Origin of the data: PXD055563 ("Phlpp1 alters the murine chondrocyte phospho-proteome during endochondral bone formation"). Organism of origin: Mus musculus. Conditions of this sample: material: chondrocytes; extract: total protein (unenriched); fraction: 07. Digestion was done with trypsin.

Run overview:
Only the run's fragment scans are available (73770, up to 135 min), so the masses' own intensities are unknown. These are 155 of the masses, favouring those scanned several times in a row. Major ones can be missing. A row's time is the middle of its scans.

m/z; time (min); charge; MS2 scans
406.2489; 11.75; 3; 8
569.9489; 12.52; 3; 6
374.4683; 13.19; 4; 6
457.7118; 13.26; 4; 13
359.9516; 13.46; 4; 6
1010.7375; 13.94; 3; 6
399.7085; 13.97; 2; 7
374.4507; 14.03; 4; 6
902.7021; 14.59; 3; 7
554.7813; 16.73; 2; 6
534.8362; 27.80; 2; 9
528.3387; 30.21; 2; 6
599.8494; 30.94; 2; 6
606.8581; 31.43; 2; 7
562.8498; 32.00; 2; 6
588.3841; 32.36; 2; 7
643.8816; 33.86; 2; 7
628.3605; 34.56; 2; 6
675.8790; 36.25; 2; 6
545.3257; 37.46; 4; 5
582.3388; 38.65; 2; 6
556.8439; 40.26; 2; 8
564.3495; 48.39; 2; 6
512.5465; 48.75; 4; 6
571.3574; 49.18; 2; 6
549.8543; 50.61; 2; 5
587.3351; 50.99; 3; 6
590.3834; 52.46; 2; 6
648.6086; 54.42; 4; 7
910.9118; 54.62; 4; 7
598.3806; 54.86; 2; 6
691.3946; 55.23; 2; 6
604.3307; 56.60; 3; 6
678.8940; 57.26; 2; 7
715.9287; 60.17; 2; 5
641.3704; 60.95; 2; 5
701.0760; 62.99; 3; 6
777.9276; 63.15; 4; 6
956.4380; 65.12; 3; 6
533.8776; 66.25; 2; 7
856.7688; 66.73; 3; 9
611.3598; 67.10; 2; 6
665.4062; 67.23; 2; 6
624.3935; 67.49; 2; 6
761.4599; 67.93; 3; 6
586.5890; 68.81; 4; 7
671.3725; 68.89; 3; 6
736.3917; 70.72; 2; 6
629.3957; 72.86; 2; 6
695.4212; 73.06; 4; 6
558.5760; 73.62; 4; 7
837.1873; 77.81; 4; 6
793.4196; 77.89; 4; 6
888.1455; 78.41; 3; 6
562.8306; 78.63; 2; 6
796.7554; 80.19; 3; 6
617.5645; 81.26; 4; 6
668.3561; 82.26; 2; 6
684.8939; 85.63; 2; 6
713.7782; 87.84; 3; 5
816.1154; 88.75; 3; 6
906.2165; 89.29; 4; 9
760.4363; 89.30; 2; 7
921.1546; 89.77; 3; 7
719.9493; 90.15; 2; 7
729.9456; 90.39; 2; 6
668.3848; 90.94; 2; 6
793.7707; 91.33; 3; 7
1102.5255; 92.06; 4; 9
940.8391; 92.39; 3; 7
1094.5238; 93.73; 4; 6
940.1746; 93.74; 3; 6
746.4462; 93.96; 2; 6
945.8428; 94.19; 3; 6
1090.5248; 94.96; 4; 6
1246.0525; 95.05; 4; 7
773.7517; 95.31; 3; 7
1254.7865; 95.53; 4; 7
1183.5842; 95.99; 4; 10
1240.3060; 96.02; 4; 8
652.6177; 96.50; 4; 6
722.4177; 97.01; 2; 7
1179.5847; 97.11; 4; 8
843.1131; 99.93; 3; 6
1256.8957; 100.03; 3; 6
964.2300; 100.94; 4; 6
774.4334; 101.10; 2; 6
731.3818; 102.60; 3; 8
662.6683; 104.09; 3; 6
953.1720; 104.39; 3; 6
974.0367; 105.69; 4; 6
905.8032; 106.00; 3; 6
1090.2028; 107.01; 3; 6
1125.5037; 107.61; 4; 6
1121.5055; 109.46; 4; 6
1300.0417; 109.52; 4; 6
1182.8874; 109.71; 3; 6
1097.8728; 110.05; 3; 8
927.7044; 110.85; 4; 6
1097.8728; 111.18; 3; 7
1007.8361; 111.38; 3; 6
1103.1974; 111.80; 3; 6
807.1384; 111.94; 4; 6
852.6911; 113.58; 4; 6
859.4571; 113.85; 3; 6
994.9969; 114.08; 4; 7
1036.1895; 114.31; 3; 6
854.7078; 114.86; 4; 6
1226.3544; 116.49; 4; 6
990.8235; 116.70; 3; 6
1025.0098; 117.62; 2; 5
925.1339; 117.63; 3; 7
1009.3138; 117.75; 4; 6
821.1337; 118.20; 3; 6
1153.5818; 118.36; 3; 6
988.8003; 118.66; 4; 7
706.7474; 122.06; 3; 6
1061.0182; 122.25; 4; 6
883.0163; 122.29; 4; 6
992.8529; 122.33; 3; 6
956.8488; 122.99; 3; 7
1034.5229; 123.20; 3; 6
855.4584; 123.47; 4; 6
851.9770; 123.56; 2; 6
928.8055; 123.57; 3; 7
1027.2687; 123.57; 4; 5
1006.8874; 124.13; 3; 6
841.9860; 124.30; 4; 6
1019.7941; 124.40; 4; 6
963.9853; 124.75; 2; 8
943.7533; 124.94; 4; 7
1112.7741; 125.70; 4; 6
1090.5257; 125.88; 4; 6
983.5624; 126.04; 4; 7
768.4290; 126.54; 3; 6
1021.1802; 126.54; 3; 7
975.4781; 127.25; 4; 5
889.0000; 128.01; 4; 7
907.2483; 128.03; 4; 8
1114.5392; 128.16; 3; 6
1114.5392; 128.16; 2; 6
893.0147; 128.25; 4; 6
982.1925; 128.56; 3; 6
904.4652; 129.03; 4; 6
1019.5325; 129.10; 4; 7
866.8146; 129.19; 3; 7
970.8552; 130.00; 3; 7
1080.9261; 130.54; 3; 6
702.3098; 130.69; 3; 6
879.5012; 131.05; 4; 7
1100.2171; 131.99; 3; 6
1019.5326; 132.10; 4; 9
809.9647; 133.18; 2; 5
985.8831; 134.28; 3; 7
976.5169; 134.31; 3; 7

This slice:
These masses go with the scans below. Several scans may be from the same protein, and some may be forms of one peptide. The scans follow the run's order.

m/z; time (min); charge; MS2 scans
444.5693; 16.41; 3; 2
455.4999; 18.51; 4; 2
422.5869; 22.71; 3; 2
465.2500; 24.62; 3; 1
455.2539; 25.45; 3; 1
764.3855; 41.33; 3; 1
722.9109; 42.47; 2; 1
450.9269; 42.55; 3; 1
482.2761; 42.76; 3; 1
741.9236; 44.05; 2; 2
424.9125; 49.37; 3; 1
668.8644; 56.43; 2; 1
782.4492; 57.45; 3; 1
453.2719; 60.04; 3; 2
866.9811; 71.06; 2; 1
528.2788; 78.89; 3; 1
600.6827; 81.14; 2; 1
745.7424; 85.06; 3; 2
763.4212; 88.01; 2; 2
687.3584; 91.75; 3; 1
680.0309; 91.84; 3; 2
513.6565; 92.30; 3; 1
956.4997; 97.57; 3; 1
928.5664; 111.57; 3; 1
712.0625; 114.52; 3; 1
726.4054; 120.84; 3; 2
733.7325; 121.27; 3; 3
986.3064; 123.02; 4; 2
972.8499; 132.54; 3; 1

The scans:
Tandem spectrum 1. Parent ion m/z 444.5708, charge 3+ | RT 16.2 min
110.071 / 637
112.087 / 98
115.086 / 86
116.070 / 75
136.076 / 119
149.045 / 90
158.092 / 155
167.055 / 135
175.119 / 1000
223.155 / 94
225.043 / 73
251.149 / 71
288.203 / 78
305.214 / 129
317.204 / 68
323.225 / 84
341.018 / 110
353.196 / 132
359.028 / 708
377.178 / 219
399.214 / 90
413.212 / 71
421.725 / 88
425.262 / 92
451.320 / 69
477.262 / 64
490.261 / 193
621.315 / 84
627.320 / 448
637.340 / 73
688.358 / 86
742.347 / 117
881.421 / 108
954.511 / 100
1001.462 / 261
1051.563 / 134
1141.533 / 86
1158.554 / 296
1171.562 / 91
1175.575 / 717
Assignment: (tmtpro)-ERDHISDR (99%)
Protein: Splicing regulatory glutamine/lysine-rich protein 1 (Srek1, Q8BZX4)
Labelled peaks:
ion	m/z
immonium H	110.071
immonium R-NH3	112.087
y1-NH3	158.092
y1	175.119
int. HI-CO	223.155
int. HI	251.149
intact tag	305.214
b3(2+)	353.196
y3	377.178
b4-NH3(2+)	413.212
b4(2+)	421.725
y4	490.261
y5	627.320
b3-NH3	688.358
y6	742.347
y7-NH3	881.421

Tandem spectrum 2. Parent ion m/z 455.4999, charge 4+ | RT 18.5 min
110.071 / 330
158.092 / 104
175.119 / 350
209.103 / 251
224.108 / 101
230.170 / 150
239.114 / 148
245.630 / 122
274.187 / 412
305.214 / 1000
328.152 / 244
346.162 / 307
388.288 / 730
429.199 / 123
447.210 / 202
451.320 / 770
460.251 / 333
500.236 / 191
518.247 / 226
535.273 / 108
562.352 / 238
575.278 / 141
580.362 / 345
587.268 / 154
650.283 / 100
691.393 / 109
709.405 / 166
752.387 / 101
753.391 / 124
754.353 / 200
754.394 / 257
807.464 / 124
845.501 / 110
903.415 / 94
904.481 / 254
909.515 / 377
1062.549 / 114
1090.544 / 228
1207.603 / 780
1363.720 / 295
Assignment: AHHTAC(cam)K(tmtpro)EEK(tmtpro) (99%)
Protein: Protein kinase C and casein kinase substrate in neurons protein 2 (Pacsin2, Q9WVE8)
Labelled peaks:
ion	m/z
immonium H	110.071
b2	209.103
b4(2+)	224.108
intact tag	305.214
b3-H2O	328.152
b3	346.162
b4-H2O	429.199
b4	447.210
y1	451.320
b5-H2O	500.236
b5	518.247
y2-H2O	562.352
y2	580.362
y3-H2O	691.393
y3	709.405

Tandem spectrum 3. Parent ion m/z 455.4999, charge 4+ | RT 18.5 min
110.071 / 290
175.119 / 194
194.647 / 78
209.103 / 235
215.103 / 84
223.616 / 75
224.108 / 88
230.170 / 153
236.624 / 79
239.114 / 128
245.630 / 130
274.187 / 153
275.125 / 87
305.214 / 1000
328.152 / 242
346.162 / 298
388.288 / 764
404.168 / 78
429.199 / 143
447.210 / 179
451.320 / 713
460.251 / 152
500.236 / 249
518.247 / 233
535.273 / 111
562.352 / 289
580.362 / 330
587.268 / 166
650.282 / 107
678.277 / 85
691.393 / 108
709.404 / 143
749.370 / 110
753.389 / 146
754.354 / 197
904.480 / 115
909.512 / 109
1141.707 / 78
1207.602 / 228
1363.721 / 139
The same precursor as scan 2 and at about the same time. The peaks in common include that scan's b2, b3, b4, b4(2+), b5, y1, y2 and y3.
Assignment: AHHTAC(cam)K(tmtpro)EEK(tmtpro) (98%)
Protein: Protein kinase C and casein kinase substrate in neurons protein 2 (Pacsin2, Q9WVE8)
Labelled peaks:
ion	m/z
immonium H	110.071
b2	209.103
b4-H2O(2+)	215.103
b4(2+)	224.108
int. HT	239.114
int. HH	275.125
intact tag	305.214
b3-H2O	328.152
b3	346.162
b4-H2O	429.199
b4	447.210
y1	451.320
b5-H2O	500.236
b5	518.247
y2-H2O	562.352
y2	580.362
a6	650.282
b6	678.277
y3-H2O	691.393
y3	709.404
y4	1141.707

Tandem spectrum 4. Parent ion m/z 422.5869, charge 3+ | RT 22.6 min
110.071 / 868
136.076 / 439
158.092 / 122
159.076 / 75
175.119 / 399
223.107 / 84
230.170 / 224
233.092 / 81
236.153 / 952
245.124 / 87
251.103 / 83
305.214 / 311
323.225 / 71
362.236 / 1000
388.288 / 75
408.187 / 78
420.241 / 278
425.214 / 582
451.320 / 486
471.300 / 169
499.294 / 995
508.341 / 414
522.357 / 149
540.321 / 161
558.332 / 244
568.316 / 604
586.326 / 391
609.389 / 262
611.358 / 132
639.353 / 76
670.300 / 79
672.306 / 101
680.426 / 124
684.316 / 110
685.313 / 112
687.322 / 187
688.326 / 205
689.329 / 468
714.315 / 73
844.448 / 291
Assignment: (tmtpro)-GHSATGK(tmtpro) (99%)
Protein: Dedicator of cytokinesis protein 1 (Dock1, Q8BUR4)
Labelled peaks:
ion	m/z
immonium H	110.071
int. SA	159.076
intact tag	305.214
b1	362.236
y1	451.320
a2	471.300
b2	499.294
y2	508.341
a3	558.332
b3-H2O	568.316
b3	586.326
y3	609.389
b4-H2O	639.353
y4	680.426

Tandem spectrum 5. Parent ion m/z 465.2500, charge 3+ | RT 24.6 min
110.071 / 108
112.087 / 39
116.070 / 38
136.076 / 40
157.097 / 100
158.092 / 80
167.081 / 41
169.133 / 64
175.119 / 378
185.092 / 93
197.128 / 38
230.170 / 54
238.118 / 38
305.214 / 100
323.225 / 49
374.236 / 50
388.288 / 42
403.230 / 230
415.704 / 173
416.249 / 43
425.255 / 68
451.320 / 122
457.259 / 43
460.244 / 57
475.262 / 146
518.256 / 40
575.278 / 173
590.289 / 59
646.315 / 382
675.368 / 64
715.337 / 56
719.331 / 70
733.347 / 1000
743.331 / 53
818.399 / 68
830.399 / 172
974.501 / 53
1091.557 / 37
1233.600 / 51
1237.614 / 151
Assignment: (tmtpro)-DRVEDNSVR (99%)
Protein: PHD finger protein 3 (Phf3, B2RQG2)
Labelled peaks:
ion	m/z
immonium R-NH3	112.087
y1-NH3	158.092
y1	175.119
intact tag	305.214
b5(2+)	460.244
y4	475.262
y5	590.289
y6	719.331
y7	818.399
y8	974.501

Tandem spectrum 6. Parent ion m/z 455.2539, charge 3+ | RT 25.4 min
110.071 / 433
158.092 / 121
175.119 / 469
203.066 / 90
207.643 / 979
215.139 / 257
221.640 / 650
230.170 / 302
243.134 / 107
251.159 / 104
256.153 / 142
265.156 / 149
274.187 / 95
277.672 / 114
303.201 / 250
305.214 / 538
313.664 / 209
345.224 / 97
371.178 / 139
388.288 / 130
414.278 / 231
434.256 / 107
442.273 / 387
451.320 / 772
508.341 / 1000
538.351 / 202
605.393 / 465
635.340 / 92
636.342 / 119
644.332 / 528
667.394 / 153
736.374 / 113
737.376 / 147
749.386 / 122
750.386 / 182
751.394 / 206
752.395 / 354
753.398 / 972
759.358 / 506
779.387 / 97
Assignment: (tmtpro)-HSDDPGK(tmtpro) (99%)
Protein: PHD finger protein 3 (Phf3, B2RQG2)
Labelled peaks:
ion	m/z
immonium H	110.071
int. SD	203.066
b1(2+)	221.640
b2-H2O(2+)	256.153
b2(2+)	265.156
y3(2+)	303.201
intact tag	305.214
b3-H2O(2+)	313.664
b4-H2O(2+)	371.178
a1	414.278
b1	442.273
y1	451.320
y2	508.341
y3	605.393
b3	644.332
b4	759.358

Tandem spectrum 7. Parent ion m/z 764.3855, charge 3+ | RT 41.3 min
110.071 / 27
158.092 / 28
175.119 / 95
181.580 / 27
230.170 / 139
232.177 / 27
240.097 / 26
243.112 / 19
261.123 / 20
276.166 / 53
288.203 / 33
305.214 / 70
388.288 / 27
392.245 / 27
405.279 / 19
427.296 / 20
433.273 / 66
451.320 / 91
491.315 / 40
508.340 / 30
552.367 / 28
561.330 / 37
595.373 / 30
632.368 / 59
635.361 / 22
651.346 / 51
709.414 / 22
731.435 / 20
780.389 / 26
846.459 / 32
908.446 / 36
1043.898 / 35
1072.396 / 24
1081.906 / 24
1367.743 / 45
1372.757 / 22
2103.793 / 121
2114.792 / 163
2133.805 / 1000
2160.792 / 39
Assignment: (tmtpro)-SVC(cam)EQGTSTAEQNSGK(tmtpro) (90%)
Protein: TP53-binding protein 1 (Tp53bp1, P70399)
Labelled peaks:
ion	m/z
intact tag	305.214
b1	392.245
y1	451.320
b2	491.315
y2	508.340
y3	595.373
b3	651.346
y4	709.414
b4	780.389
b5	908.446

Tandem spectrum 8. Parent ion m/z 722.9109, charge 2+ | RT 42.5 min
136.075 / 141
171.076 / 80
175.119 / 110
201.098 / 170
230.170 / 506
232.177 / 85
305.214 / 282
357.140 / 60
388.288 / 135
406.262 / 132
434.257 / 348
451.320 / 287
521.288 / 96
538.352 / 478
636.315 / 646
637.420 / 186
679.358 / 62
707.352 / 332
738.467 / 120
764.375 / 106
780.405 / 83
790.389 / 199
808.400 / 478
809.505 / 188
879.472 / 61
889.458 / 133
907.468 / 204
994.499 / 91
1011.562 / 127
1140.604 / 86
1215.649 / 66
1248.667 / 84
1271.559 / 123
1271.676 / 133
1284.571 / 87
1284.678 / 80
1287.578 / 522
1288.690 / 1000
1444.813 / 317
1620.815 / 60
Assignment: (tmtpro)-ESDATVSK(tmtpro) (99%)
Protein: Splicing regulatory glutamine/lysine-rich protein 1 (Srek1, Q8BZX4)
Labelled peaks:
ion	m/z
intact tag	305.214
a1	406.262
b1	434.257
y1	451.320
b2	521.288
y2	538.352
b3	636.315
y3	637.420
a4	679.358
b4	707.352
y4	738.467
a5	780.405
b5-H2O	790.389
b5	808.400
y5	809.505
a6	879.472
b6-H2O	889.458
b6	907.468
b7	994.499
y7	1011.562
parent	1444.813

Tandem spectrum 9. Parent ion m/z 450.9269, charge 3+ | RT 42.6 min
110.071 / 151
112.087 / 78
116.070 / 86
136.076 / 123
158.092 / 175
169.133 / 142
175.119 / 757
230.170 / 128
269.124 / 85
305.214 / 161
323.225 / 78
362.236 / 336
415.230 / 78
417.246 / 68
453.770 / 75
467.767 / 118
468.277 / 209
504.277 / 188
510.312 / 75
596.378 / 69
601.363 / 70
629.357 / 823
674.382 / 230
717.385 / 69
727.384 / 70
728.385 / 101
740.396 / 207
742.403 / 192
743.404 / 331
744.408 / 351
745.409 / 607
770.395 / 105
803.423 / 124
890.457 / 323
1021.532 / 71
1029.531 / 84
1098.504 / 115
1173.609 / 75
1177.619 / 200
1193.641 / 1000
Assignment: (tmtpro)-RSEGLSLER (99%)
Protein: Hepatoma-derived growth factor-related protein 2 (Hdgfl2, Q3UMU9)
Labelled peaks:
ion	m/z
immonium R-NH3	112.087
y1-NH3	158.092
y1	175.119
intact tag	305.214
y3	417.246
b6(2+)	467.767
y4	504.277
y6	674.382
b4-NH3	717.385
y7	803.423
y8	890.457

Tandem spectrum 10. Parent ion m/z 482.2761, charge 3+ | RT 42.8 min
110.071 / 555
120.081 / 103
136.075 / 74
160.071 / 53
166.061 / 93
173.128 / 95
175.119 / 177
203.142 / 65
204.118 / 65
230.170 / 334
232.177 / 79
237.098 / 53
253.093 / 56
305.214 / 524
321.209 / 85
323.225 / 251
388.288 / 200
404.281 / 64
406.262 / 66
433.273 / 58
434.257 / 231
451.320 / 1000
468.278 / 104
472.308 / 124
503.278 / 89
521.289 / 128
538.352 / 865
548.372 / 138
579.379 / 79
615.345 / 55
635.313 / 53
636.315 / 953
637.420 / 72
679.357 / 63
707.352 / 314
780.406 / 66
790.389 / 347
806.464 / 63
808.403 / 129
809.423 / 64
Same neutral mass as scan 8, in a different charge state and at about the same time. Shared peaks include scan 8's b1, b2, b3, b4, b5, y1, y2 and y3.
Assignment: (tmtpro)-ESDATVSK(tmtpro) (99%)
Protein: Splicing regulatory glutamine/lysine-rich protein 1 (Srek1, Q8BZX4)
Labelled peaks:
ion	m/z
intact tag	305.214
a1	406.262
b1	434.257
y1	451.320
b2-H2O	503.278
b2	521.289
y2	538.352
b3	636.315
y3	637.420
a4	679.357
b4	707.352
a5	780.406
b5-H2O	790.389
b5	808.403

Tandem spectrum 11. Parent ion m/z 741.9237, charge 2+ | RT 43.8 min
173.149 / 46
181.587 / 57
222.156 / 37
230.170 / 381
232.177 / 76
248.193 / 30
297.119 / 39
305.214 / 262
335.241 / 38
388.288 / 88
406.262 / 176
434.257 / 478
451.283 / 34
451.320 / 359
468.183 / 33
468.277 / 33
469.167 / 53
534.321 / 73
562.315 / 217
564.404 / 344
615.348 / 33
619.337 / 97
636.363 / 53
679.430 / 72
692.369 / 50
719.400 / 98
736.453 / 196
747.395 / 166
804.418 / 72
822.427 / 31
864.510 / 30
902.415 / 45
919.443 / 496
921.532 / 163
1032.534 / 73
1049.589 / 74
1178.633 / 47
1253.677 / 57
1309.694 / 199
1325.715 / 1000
Assignment: (tmtpro)-EQGQGDLK(tmtpro) (99%)
Protein: Signal recognition particle subunit SRP72 (Srp72, F8VQC1)
Labelled peaks:
ion	m/z
intact tag	305.214
a1	406.262
b1	434.257
y1	451.320
a2	534.321
b2	562.315
y2	564.404
b3	619.337
y3	679.430
a4	719.400
y4	736.453
b4	747.395
b5	804.418
y5	864.510
b6-NH3	902.415
b6	919.443
y6	921.532
b7	1032.534
y7	1049.589

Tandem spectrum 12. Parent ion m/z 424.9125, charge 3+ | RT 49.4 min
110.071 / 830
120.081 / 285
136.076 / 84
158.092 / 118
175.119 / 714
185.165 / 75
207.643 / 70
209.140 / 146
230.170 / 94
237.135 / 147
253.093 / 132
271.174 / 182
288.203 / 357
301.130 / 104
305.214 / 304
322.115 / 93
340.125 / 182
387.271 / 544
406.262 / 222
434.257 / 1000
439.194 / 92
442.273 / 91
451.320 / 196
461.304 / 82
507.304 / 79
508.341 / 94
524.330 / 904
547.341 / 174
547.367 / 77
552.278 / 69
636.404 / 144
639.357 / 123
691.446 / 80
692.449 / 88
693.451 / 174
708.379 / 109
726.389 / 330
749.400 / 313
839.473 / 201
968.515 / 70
Assignment: (tmtpro)-EISDHVLR (99%)
Protein: DNA replication licensing factor MCM3 (Mcm3, P25206)
Labelled peaks:
ion	m/z
immonium H	110.071
y1-NH3	158.092
y1	175.119
int. HV-CO	209.140
int. HV	237.135
int. DH	253.093
y2-NH3	271.174
y2	288.203
intact tag	305.214
int. SDH-H2O	322.115
int. SDH	340.125
y3	387.271
a1	406.262
b1	434.257
int. SDHV	439.194
y4-NH3	507.304
y4	524.330
b2	547.341
y5	639.357
y6-H2O	708.379
y6	726.389
b4	749.400
y7	839.473

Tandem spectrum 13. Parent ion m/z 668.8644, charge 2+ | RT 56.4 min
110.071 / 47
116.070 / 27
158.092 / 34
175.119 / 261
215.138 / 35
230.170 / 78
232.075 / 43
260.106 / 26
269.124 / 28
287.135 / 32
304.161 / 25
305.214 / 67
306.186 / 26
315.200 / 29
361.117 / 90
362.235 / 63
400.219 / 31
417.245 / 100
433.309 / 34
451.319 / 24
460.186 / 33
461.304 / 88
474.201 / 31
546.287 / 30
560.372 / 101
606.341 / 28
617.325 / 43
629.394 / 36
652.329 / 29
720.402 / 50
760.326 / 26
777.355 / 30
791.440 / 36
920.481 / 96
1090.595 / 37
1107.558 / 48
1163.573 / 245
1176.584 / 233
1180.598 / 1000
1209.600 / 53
Assignment: (tmtpro)-GVVC(cam)AEIER (99%)
Protein: CCAAT/enhancer-binding protein zeta (Cebpz, A0A0R4J046)
Labelled peaks:
ion	m/z
y1-NH3	158.092
y1	175.119
y2-NH3	287.135
y2	304.161
intact tag	305.214
int. C(cam)AE	361.117
b1	362.235
y3-NH3	400.219
y3	417.245
a2	433.309
int. VC(cam)AE	460.186
b2	461.304
int. C(cam)AEI	474.201
y4	546.287
b3	560.372
y5	617.325
b4	720.402
y6-NH3	760.326
y6	777.355
b5	791.440
b6	920.481

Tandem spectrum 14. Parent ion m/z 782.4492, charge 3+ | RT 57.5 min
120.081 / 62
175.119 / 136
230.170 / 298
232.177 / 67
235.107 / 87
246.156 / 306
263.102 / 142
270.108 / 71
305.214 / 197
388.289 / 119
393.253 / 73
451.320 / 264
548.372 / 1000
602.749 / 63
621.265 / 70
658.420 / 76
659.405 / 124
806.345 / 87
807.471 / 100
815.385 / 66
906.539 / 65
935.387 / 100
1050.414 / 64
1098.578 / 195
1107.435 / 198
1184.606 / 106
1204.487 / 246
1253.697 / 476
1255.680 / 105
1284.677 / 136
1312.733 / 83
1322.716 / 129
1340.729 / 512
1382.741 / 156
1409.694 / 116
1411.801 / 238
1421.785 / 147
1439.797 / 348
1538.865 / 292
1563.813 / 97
Assignment: (tmtpro)-GK(tmtpro)ENTDSVVMQPK(tmtpro) (99%)
Protein: CCAAT/enhancer-binding protein zeta (Cebpz, A0A0R4J046)
Labelled peaks:
ion	m/z
intact tag	305.214
y1	451.320
y2	548.372
y3-H2O	658.420
y3-NH3	659.405
y4	807.471
y5	906.539
b6	1253.697
a7	1312.733
b7-H2O	1322.716
b7	1340.729
a8	1411.801
b8-H2O	1421.785
b8	1439.797
b9	1538.865

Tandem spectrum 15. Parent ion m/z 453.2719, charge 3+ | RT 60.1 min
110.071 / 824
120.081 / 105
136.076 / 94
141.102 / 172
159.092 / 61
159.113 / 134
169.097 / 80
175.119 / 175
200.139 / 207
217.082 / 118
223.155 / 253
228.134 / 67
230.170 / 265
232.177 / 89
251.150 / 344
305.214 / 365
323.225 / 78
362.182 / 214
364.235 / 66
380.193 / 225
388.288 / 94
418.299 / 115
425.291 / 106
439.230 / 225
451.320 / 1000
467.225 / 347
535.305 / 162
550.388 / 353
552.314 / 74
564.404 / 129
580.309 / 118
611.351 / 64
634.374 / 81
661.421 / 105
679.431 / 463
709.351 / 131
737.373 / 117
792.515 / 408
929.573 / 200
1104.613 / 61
Assignment: VSELHLEVK(tmtpro) (99%)
Protein: Protein kinase C and casein kinase substrate in neurons protein 2 (Pacsin2, Q9WVE8)
Labelled peaks:
ion	m/z
immonium H	110.071
a2	159.113
b2-H2O	169.097
int. SE	217.082
int. LH-CO	223.155
int. LH	251.150
intact tag	305.214
int. ELH-H2O	362.182
int. LHL	364.235
int. ELH	380.193
y1	451.320
int. SELH	467.225
y2	550.388
y3-H2O	661.421
y3	679.431
y4	792.515
y5	929.573

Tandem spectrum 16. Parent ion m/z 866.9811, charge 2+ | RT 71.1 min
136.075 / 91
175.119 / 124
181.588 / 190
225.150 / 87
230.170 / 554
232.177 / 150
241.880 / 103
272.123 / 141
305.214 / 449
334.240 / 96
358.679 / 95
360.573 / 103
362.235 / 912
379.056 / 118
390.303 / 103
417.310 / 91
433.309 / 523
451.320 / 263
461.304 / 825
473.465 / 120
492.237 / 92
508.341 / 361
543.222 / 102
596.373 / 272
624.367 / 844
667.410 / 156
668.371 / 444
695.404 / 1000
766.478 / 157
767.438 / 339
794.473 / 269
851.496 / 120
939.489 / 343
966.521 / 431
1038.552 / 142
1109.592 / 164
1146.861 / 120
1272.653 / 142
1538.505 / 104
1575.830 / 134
Assignment: (tmtpro)-GVYAVGDVC(cam)GK(tmtpro) (99%)
Protein: Glutathione reductase, mitochondrial (Gsr, P47791)
Labelled peaks:
ion	m/z
immonium Y	136.075
int. VGD	272.123
intact tag	305.214
a1	334.240
b1	362.235
a2	433.309
y1	451.320
b2	461.304
y2	508.341
a3	596.373
b3	624.367
a4	667.410
y3	668.371
b4	695.404
a5	766.478
y4	767.438
b5	794.473
b6	851.496
y6	939.489
b7	966.521
y7	1038.552
y8	1109.592
y9	1272.653

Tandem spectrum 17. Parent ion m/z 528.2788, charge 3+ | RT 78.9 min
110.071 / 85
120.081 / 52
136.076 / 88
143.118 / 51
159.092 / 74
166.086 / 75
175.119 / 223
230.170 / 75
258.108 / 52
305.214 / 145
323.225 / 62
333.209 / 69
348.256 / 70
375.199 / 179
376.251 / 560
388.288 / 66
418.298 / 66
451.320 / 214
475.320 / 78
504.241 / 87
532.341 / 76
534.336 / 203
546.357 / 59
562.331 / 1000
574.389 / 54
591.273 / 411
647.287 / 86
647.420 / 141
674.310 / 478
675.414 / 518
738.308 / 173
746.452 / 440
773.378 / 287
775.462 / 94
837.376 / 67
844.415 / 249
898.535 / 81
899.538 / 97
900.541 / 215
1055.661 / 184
Assignment: (tmtpro)-AWIAVM(ox)SEAER (99%)
Protein: Protein kinase C and casein kinase substrate in neurons protein 2 (Pacsin2, Q9WVE8)
Labelled peaks:
ion	m/z
immonium W	159.092
y1	175.119
intact tag	305.214
a1	348.256
y3	375.199
b1	376.251
y4	504.241
a2	534.336
b2	562.331
y5	591.273
a3	647.420
y6-CH4SO	674.310
b3	675.414
y6	738.308
b4	746.452
y7-CH4SO	773.378
y7	837.376
y8-CH4SO	844.415

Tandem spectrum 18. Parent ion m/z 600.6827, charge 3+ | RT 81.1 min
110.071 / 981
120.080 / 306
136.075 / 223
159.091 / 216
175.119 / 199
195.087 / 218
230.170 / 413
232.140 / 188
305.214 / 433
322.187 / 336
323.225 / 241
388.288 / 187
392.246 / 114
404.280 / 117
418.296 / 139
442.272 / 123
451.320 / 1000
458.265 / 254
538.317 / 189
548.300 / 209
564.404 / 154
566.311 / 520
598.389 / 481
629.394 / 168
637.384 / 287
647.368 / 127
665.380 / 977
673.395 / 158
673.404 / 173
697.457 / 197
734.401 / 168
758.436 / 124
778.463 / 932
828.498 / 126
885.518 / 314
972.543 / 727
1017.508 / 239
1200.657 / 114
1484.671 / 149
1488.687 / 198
Assignment: (tmtpro)-SSSVLHGMVFK(tmtpro) (99%)
Protein: T-complex protein 1 subunit theta (Cct8, P42932)
Labelled peaks:
ion	m/z
immonium H	110.071
immonium F	120.080
int. HG	195.087
intact tag	305.214
b1	392.246
y1	451.320
b6(2+)	458.265
a3	538.317
b3-H2O	548.300
b3	566.311
y2	598.389
a4	637.384
b4-H2O	647.368
b4	665.380
y3	697.457
b5	778.463
y4	828.498
y5	885.518
b7	972.543

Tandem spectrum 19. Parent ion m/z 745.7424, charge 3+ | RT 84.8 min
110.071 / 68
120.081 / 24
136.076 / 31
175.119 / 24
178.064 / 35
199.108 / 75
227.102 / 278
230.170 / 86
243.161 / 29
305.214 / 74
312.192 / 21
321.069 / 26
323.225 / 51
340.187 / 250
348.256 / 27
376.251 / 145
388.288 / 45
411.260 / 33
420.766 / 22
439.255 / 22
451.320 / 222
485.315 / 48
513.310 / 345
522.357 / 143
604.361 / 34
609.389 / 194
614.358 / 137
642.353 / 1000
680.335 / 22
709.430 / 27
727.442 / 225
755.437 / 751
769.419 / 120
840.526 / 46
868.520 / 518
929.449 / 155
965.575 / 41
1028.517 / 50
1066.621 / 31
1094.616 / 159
Assignment: (tmtpro)-AHEILPELVC(cam)C(cam)SAK(tmtpro) (99%)
Protein: T-complex protein 1 subunit theta (Cct8, P42932)
Labelled peaks:
ion	m/z
immonium H	110.071
int. PE-CO	199.108
int. PE	227.102
intact tag	305.214
int. C(cam)C(cam)	321.069
int. LPE	340.187
a1	348.256
b1	376.251
int. PELV	439.255
y1	451.320
a2	485.315
b2	513.310
y2	522.357
y3	609.389
a3	614.358
b3	642.353
a4	727.442
b4	755.437
y4	769.419
a5	840.526
b5	868.520
y5	929.449
b6	965.575
y6	1028.517
a7	1066.621
b7	1094.616

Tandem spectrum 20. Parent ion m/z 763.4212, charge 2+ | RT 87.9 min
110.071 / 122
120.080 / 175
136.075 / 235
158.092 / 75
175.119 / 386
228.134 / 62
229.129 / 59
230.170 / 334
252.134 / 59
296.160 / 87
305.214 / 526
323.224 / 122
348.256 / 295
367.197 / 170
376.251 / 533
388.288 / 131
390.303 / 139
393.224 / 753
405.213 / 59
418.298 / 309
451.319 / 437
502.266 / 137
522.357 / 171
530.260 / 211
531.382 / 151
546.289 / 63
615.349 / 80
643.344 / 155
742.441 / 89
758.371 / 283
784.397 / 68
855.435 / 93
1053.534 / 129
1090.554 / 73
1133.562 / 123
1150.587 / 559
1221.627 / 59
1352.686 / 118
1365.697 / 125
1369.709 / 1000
Assignment: (tmtpro)-APPTAYIDFAR (99%)
Protein: Triosephosphate isomerase (Tpi1, P17751)
Labelled peaks:
ion	m/z
immonium F	120.080
immonium Y	136.075
y1-NH3	158.092
y1	175.119
y2-NH3	229.129
int. PPT	296.160
intact tag	305.214
a1	348.256
int. PPTA	367.197
b1	376.251
y3	393.224
int. PPTAY	530.260
int. PTAYI	546.289
int. PPTAYI	643.344
b5	742.441
y6	784.397
y7	855.435
y9	1053.534
y10-NH3	1133.562
y10	1150.587

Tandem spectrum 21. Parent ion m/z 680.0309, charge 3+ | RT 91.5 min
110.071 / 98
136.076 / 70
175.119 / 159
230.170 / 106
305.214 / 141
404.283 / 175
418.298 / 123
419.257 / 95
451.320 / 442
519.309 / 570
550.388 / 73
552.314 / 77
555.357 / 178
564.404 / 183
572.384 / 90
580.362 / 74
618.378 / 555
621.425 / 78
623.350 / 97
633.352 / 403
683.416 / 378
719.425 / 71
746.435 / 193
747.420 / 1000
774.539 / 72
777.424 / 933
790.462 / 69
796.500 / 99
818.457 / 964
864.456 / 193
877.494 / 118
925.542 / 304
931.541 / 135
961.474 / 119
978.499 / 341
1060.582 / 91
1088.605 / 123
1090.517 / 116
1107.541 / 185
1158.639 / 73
Assignment: (tmtpro)-VDVEALENSPGATYIR (99%)
Protein: Signal recognition particle subunit SRP72 (Srp72, F8VQC1)
Labelled peaks:
ion	m/z
immonium Y	136.076
y1	175.119
intact tag	305.214
b1	404.283
b2	519.309
y4	552.314
b3	618.378
y5	623.350
a4	719.425
b4	747.420
y7	777.424
a5	790.462
b5	818.457
y8	864.456
b6	931.541
y9-NH3	961.474
y9	978.499
b7	1060.582
y10-NH3	1090.517
y10	1107.541

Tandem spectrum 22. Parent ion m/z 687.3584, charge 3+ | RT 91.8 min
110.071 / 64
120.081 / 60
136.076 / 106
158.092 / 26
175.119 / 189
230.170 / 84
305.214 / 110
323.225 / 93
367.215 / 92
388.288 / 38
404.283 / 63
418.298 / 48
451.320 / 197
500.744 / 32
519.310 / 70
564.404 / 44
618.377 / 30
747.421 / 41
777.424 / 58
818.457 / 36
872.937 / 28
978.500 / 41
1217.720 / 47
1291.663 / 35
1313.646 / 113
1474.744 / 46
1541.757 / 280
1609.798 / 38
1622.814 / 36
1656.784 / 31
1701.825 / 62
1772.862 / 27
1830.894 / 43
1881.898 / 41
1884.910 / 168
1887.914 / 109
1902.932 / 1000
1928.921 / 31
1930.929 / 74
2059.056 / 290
Against scan 21, this peptide measures about 21.98 Da heavier. The peaks in common include scan 21's b1, b2, b3, b4, b5, y1, y7 and y9.
Assignment: (tmtpro)-VDVEALENSPGATYIR with a sodium ion in place of a proton (+21.982 Da) (unlocalised) (90%)
Protein: Signal recognition particle subunit SRP72 (Srp72, F8VQC1)
Labelled peaks:
ion	m/z
immonium Y	136.076
y1-NH3	158.092
y1	175.119
intact tag	305.214
b1	404.283
b2	519.310
b3	618.377
b4	747.421
y7	777.424
b5	818.457
y9	978.500
y12	1313.646
y14	1541.757
b13	1609.798
y15	1656.784
b14	1772.862

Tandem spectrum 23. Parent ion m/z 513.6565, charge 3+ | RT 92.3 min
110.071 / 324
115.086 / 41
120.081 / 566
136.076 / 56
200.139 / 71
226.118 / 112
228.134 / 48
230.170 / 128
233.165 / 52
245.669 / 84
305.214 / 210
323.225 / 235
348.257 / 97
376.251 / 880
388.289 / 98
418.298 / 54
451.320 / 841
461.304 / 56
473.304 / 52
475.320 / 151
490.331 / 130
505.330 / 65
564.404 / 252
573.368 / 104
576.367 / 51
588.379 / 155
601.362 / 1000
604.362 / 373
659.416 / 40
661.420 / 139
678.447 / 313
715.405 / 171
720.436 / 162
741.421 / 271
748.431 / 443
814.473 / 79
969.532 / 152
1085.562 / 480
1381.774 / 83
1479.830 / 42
Assignment: (tmtpro)-APQFINLK(tmtpro) (99%)
Protein: PHD finger protein 3 (Phf3, B2RQG2)
Labelled peaks:
ion	m/z
immonium F	120.081
int. IN-CO	200.139
int. PQ	226.118
int. IN	228.134
intact tag	305.214
a1	348.257
b1	376.251
y1	451.320
b2	473.304
y2	564.404
a3	573.368
b3	601.362
y3-NH3	661.420
y3	678.447
a4	720.436
b4	748.431

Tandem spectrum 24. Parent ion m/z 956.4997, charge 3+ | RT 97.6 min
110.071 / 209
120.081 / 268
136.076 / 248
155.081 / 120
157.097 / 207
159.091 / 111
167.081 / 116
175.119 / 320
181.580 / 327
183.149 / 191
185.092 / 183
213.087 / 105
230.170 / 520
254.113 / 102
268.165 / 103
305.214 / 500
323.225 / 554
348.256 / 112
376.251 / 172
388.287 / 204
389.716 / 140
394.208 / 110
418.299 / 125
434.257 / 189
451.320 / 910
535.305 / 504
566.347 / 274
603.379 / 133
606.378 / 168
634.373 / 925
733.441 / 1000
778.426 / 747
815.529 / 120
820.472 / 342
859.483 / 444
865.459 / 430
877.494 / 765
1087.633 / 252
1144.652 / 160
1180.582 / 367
Assignment: (tmtpro)-ETVVSGPLGVEDISPSMSPDDK(tmtpro) (99%)
Protein: TP53-binding protein 1 (Tp53bp1, P70399)
Labelled peaks:
ion	m/z
int. GP	155.081
int. GV	157.097
int. SP-H2O	167.081
int. SP	185.092
int. PD	213.087
int. GPL	268.165
intact tag	305.214
y4(2+)	389.716
b1	434.257
y1	451.320
b2	535.305
y2	566.347
a3	606.378
b3	634.373
b4	733.441
y4	778.426
b5	820.472
b6-H2O	859.483
y5	865.459
b6	877.494
b8	1087.633
b9	1144.652
y8	1180.582

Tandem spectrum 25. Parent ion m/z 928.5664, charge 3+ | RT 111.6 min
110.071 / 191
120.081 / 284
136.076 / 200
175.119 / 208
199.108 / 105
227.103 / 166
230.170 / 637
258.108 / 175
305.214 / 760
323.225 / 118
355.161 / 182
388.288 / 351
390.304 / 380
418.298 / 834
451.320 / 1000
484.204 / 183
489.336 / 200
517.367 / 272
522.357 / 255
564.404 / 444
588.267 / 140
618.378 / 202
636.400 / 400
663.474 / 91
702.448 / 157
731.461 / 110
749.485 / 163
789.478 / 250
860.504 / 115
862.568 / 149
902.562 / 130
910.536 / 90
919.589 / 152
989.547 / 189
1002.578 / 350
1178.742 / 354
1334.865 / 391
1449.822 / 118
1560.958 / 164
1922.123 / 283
Assignment: (tmtpro)-LVGGASLK(tmtpro)PEFVDIINAK(tmtpro) (99%)
Protein: Triosephosphate isomerase (Tpi1, P17751)
Labelled peaks:
ion	m/z
immonium F	120.081
int. PE-CO	199.108
int. PE	227.103
intact tag	305.214
a1	390.304
b1	418.298
y1	451.320
b2	517.367
y2	522.357
int. PEFVD	588.267
y3	636.400
b5	702.448
y4	749.485
b6	789.478
y5	862.568
b7	902.562
b8	1334.865
y10	1449.822
b10	1560.958
b13	1922.123

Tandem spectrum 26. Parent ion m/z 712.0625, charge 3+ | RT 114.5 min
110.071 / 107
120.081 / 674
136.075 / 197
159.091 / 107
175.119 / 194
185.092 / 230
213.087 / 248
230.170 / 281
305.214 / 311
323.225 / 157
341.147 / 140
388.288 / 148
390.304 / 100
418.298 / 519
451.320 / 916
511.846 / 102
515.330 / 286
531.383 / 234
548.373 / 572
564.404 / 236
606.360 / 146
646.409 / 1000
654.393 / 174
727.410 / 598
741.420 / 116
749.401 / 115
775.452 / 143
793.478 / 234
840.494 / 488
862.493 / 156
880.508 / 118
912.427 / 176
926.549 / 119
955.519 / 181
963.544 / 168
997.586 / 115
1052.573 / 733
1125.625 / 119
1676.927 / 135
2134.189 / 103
Assignment: (tmtpro)-ILDFSTTPDLPDQVLR (99%)
Protein: Rap guanine nucleotide exchange factor 2 (Rapgef2, Q8CHG7)
Labelled peaks:
ion	m/z
immonium F	120.081
y1	175.119
int. PD-CO	185.092
int. PD	213.087
intact tag	305.214
int. PDQ	341.147
a1	390.304
b1	418.298
y4	515.330
b2	531.383
b3	646.409
y6	727.410
b4	793.478
y7	840.494
b5-H2O	862.493
b5	880.508
y8	955.519
b6-H2O	963.544
y9	1052.573

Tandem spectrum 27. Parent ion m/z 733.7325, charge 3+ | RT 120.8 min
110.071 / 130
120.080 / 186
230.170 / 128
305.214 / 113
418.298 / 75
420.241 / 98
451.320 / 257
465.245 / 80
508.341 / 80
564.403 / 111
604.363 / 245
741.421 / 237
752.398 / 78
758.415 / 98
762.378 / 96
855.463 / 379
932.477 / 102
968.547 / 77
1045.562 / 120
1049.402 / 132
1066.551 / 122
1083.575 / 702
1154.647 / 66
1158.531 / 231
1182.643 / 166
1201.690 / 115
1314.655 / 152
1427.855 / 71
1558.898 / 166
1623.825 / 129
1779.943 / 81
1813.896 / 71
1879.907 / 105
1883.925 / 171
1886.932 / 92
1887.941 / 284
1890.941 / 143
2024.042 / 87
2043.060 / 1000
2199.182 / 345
Assignment: (tmtpro)-DMLEASILDTYLGK(tmtpro), carrying a sodium ion in place of a proton (+21.982 Da) at an undetermined site (40%)
Protein: T-complex protein 1 subunit theta (Cct8, P42932), if the peptide is right
Labelled peaks:
ion	m/z
intact tag	305.214
b1	420.241
y1	451.320
y2	508.341
b9	1314.655
y13	1779.943
parent	2199.182

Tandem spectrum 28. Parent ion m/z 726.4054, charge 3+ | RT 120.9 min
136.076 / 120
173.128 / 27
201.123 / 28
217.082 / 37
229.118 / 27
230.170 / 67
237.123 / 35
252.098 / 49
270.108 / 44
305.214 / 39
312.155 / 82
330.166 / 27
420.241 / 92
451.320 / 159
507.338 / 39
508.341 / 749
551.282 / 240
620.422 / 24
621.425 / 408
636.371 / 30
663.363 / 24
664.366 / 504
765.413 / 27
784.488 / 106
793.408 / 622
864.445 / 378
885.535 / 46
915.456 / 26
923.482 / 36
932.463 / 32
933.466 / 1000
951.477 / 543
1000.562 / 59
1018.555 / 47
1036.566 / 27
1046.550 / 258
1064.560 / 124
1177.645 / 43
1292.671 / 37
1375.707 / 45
Assignment: (tmtpro)-DMLEASILDTYLGK(tmtpro) (99%)
Protein: T-complex protein 1 subunit theta (Cct8, P42932)
Labelled peaks:
ion	m/z
immonium Y	136.076
int. SI-CO	173.128
int. SI	201.123
int. DT	217.082
int. LD	229.118
intact tag	305.214
int. LDT-H2O	312.155
int. LDT	330.166
b1	420.241
y1	451.320
y2	508.341
b2	551.282
y3	621.425
a3	636.371
b3	664.366
a4	765.413
y4	784.488
b4	793.408
b5	864.445
y5	885.535
a6	923.482
b6-H2O	933.466
b6	951.477
y6	1000.562
a7	1036.566
b7-H2O	1046.550
b7	1064.560
b8	1177.645
b9	1292.671
b10-H2O	1375.707

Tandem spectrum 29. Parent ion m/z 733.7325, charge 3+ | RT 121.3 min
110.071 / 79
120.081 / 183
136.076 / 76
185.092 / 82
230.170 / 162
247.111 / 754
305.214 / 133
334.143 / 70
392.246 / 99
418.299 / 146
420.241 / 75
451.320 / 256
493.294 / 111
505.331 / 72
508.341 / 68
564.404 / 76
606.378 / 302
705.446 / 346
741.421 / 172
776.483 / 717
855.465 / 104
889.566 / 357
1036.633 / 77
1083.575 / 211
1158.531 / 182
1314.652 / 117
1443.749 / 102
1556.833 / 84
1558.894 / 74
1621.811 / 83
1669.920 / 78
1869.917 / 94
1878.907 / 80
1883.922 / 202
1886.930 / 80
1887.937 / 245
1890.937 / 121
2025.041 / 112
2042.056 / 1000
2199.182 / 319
Assignment: (tmtpro)-DMLEASILDTYLGK(tmtpro) plus a sodium ion in place of a proton (+21.982 Da), site not determined (40%) / (tmtpro)-STLVAHM(ox)YTHTGEK(tmtpro) (10%)
Different peptides fit this precursor.
Protein: T-complex protein 1 subunit theta (Cct8, P42932), if the peptide is right
Labelled peaks (top candidate):
ion	m/z
immonium Y	136.076
intact tag	305.214
a1	392.246
b1	420.241
y1	451.320
y2	508.341
b9	1314.652
parent	2199.182

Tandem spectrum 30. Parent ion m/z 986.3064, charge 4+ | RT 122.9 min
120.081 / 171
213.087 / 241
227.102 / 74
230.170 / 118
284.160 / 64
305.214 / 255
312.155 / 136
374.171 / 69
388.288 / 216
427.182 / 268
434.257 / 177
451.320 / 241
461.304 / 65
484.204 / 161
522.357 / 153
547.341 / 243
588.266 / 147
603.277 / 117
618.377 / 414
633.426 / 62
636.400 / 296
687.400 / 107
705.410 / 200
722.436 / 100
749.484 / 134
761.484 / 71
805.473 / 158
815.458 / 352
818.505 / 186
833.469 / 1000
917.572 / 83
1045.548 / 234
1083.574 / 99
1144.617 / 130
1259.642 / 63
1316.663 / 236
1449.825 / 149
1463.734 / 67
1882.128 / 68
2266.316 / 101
Against scan 25, the neutral mass is about 1158.52 Da heavier. Recurring here: that scan's y1, y2, y3, y4 and y10.
Assignment: (tmtpro)-ELASQPDVDGFLVGGASLK(tmtpro)PEFVDIINAK(tmtpro) (99%)
Protein: Triosephosphate isomerase (Tpi1, P17751)
Labelled peaks:
ion	m/z
immonium F	120.081
int. PD	213.087
int. PE	227.102
intact tag	305.214
int. PDV	312.155
int. PEF	374.171
int. PDVD	427.182
b1	434.257
y1	451.320
int. PDVDG	484.204
y2	522.357
b2	547.341
int. PEFVD	588.266
b3	618.377
int. SLK(tmtpro)	633.426
y3	636.400
b4-H2O	687.400
b4	705.410
y4	749.484
a5	805.473
b5-H2O	815.458
b5	833.469
b7	1045.548
b8	1144.617
b9	1259.642
b10	1316.663
y10	1449.825
b11	1463.734
y11	1882.128

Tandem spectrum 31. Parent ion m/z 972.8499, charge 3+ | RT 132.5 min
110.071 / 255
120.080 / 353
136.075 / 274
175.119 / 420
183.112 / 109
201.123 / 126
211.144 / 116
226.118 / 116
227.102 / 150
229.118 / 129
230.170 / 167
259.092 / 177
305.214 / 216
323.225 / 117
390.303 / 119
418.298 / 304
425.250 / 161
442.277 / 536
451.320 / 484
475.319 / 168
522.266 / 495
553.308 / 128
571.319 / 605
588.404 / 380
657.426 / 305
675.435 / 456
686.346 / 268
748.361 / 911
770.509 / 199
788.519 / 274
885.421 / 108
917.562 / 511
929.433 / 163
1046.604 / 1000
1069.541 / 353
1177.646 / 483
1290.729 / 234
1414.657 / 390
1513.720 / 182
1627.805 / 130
Assignment: (tmtpro)-LGISLEEMLLVTEDALHPEPYSR (99%)
Protein: N-acetylgalactosamine kinase (Galk2, Q68FH4)
Labelled peaks:
ion	m/z
immonium H	110.071
immonium Y	136.075
y1	175.119
int. IS-H2O	183.112
int. IS	201.123
int. PE	227.102
int. EE	259.092
intact tag	305.214
a1	390.303
b1	418.298
b2	475.319
y4	522.266
b3	588.404
b4-H2O	657.426
b4	675.435
y6	748.361
b5-H2O	770.509
b5	788.519
y7	885.421
b6	917.562
b7	1046.604
y9	1069.541
b8	1177.646
b9	1290.729
y12	1414.657
y13	1513.720

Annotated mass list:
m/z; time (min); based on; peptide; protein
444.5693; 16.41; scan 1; (tmtpro)-ERDHISDR; Srek1
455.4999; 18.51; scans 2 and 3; AHHTAC(cam)K(tmtpro)EEK(tmtpro); Pacsin2
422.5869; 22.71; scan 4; (tmtpro)-GHSATGK(tmtpro); Dock1
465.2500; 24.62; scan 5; (tmtpro)-DRVEDNSVR; Phf3
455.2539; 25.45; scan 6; (tmtpro)-HSDDPGK(tmtpro); Phf3
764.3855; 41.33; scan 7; (tmtpro)-SVC(cam)EQGTSTAEQNSGK(tmtpro); Tp53bp1
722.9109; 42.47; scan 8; (tmtpro)-ESDATVSK(tmtpro); Srek1
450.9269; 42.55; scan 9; (tmtpro)-RSEGLSLER; Hdgfl2
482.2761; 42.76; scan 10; (tmtpro)-ESDATVSK(tmtpro); Srek1
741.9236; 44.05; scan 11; (tmtpro)-EQGQGDLK(tmtpro); Srp72
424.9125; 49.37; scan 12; (tmtpro)-EISDHVLR; Mcm3
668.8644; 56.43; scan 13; (tmtpro)-GVVC(cam)AEIER; Cebpz
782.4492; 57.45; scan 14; (tmtpro)-GK(tmtpro)ENTDSVVMQPK(tmtpro); Cebpz
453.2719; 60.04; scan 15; VSELHLEVK(tmtpro); Pacsin2
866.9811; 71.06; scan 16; (tmtpro)-GVYAVGDVC(cam)GK(tmtpro); Gsr
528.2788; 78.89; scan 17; (tmtpro)-AWIAVM(ox)SEAER; Pacsin2
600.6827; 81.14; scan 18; (tmtpro)-SSSVLHGMVFK(tmtpro); Cct8
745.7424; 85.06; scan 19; (tmtpro)-AHEILPELVC(cam)C(cam)SAK(tmtpro); Cct8
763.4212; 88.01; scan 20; (tmtpro)-APPTAYIDFAR; Tpi1
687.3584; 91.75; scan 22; (tmtpro)-VDVEALENSPGATYIR plus a sodium ion in place of a proton (+21.982 Da), site not determined; Srp72
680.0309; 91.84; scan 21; (tmtpro)-VDVEALENSPGATYIR; Srp72
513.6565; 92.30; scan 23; (tmtpro)-APQFINLK(tmtpro); Phf3
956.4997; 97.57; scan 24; (tmtpro)-ETVVSGPLGVEDISPSMSPDDK(tmtpro); Tp53bp1
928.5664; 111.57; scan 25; (tmtpro)-LVGGASLK(tmtpro)PEFVDIINAK(tmtpro); Tpi1
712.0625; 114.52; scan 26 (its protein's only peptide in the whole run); (tmtpro)-ILDFSTTPDLPDQVLR; Rapgef2 (rests on one peptide)
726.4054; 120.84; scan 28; (tmtpro)-DMLEASILDTYLGK(tmtpro); Cct8
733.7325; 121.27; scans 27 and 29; (tmtpro)-DMLEASILDTYLGK(tmtpro), carrying a sodium ion in place of a proton (+21.982 Da) at an undetermined site (only a guess); Cct8, if the peptide is right
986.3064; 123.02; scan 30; (tmtpro)-ELASQPDVDGFLVGGASLK(tmtpro)PEFVDIINAK(tmtpro); Tpi1
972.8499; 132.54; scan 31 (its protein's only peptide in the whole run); (tmtpro)-LGISLEEMLLVTEDALHPEPYSR; Galk2 (rests on one peptide)

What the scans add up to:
- Scans 1, 8 and 10: 2 peptides of Splicing regulatory glutamine/lysine-rich protein 1 (Srek1, Q8BZX4). These scans cover residues 407-414 and 451-458 of its 494 residues.
- Scans 2, 3, 15 and 17: 3 peptides of Protein kinase C and casein kinase substrate in neurons protein 2 (Pacsin2, Q9WVE8). These scans cover residues 82-101 and 158-167 of its 486 residues.
- Scans 5, 6 and 23: 3 peptides of PHD finger protein 3 (Phf3, B2RQG2). These scans cover residues 116-124, 797-803 and 1627-1634 of its 2025 residues.
- Scans 7 and 24: 2 peptides of TP53-binding protein 1 (Tp53bp1, P70399). These scans cover residues 1173-1188 and 1410-1431 of its 1969 residues.
- Scans 11, 21 and 22: 2 peptides of Signal recognition particle subunit SRP72 (Srp72, F8VQC1). These scans cover residues 516-531 and 545-552 of its 671 residues.
- Scans 13 and 14: 2 peptides of CCAAT/enhancer-binding protein zeta (Cebpz, A0A0R4J046). These scans cover residues 418-426 and 770-782 of its 1052 residues.
- Scans 18, 19 and 28: 3 peptides of T-complex protein 1 subunit theta (Cct8, P42932). These scans cover residues 139-152, 214-224 and 491-504 of its 548 residues. Scans 27 and 29 may belong here too.
- Scans 20, 25 and 30: 3 peptides of Triosephosphate isomerase (Tpi1, P17751). These scans cover residues 43-53 and 220-248 of its 249 residues.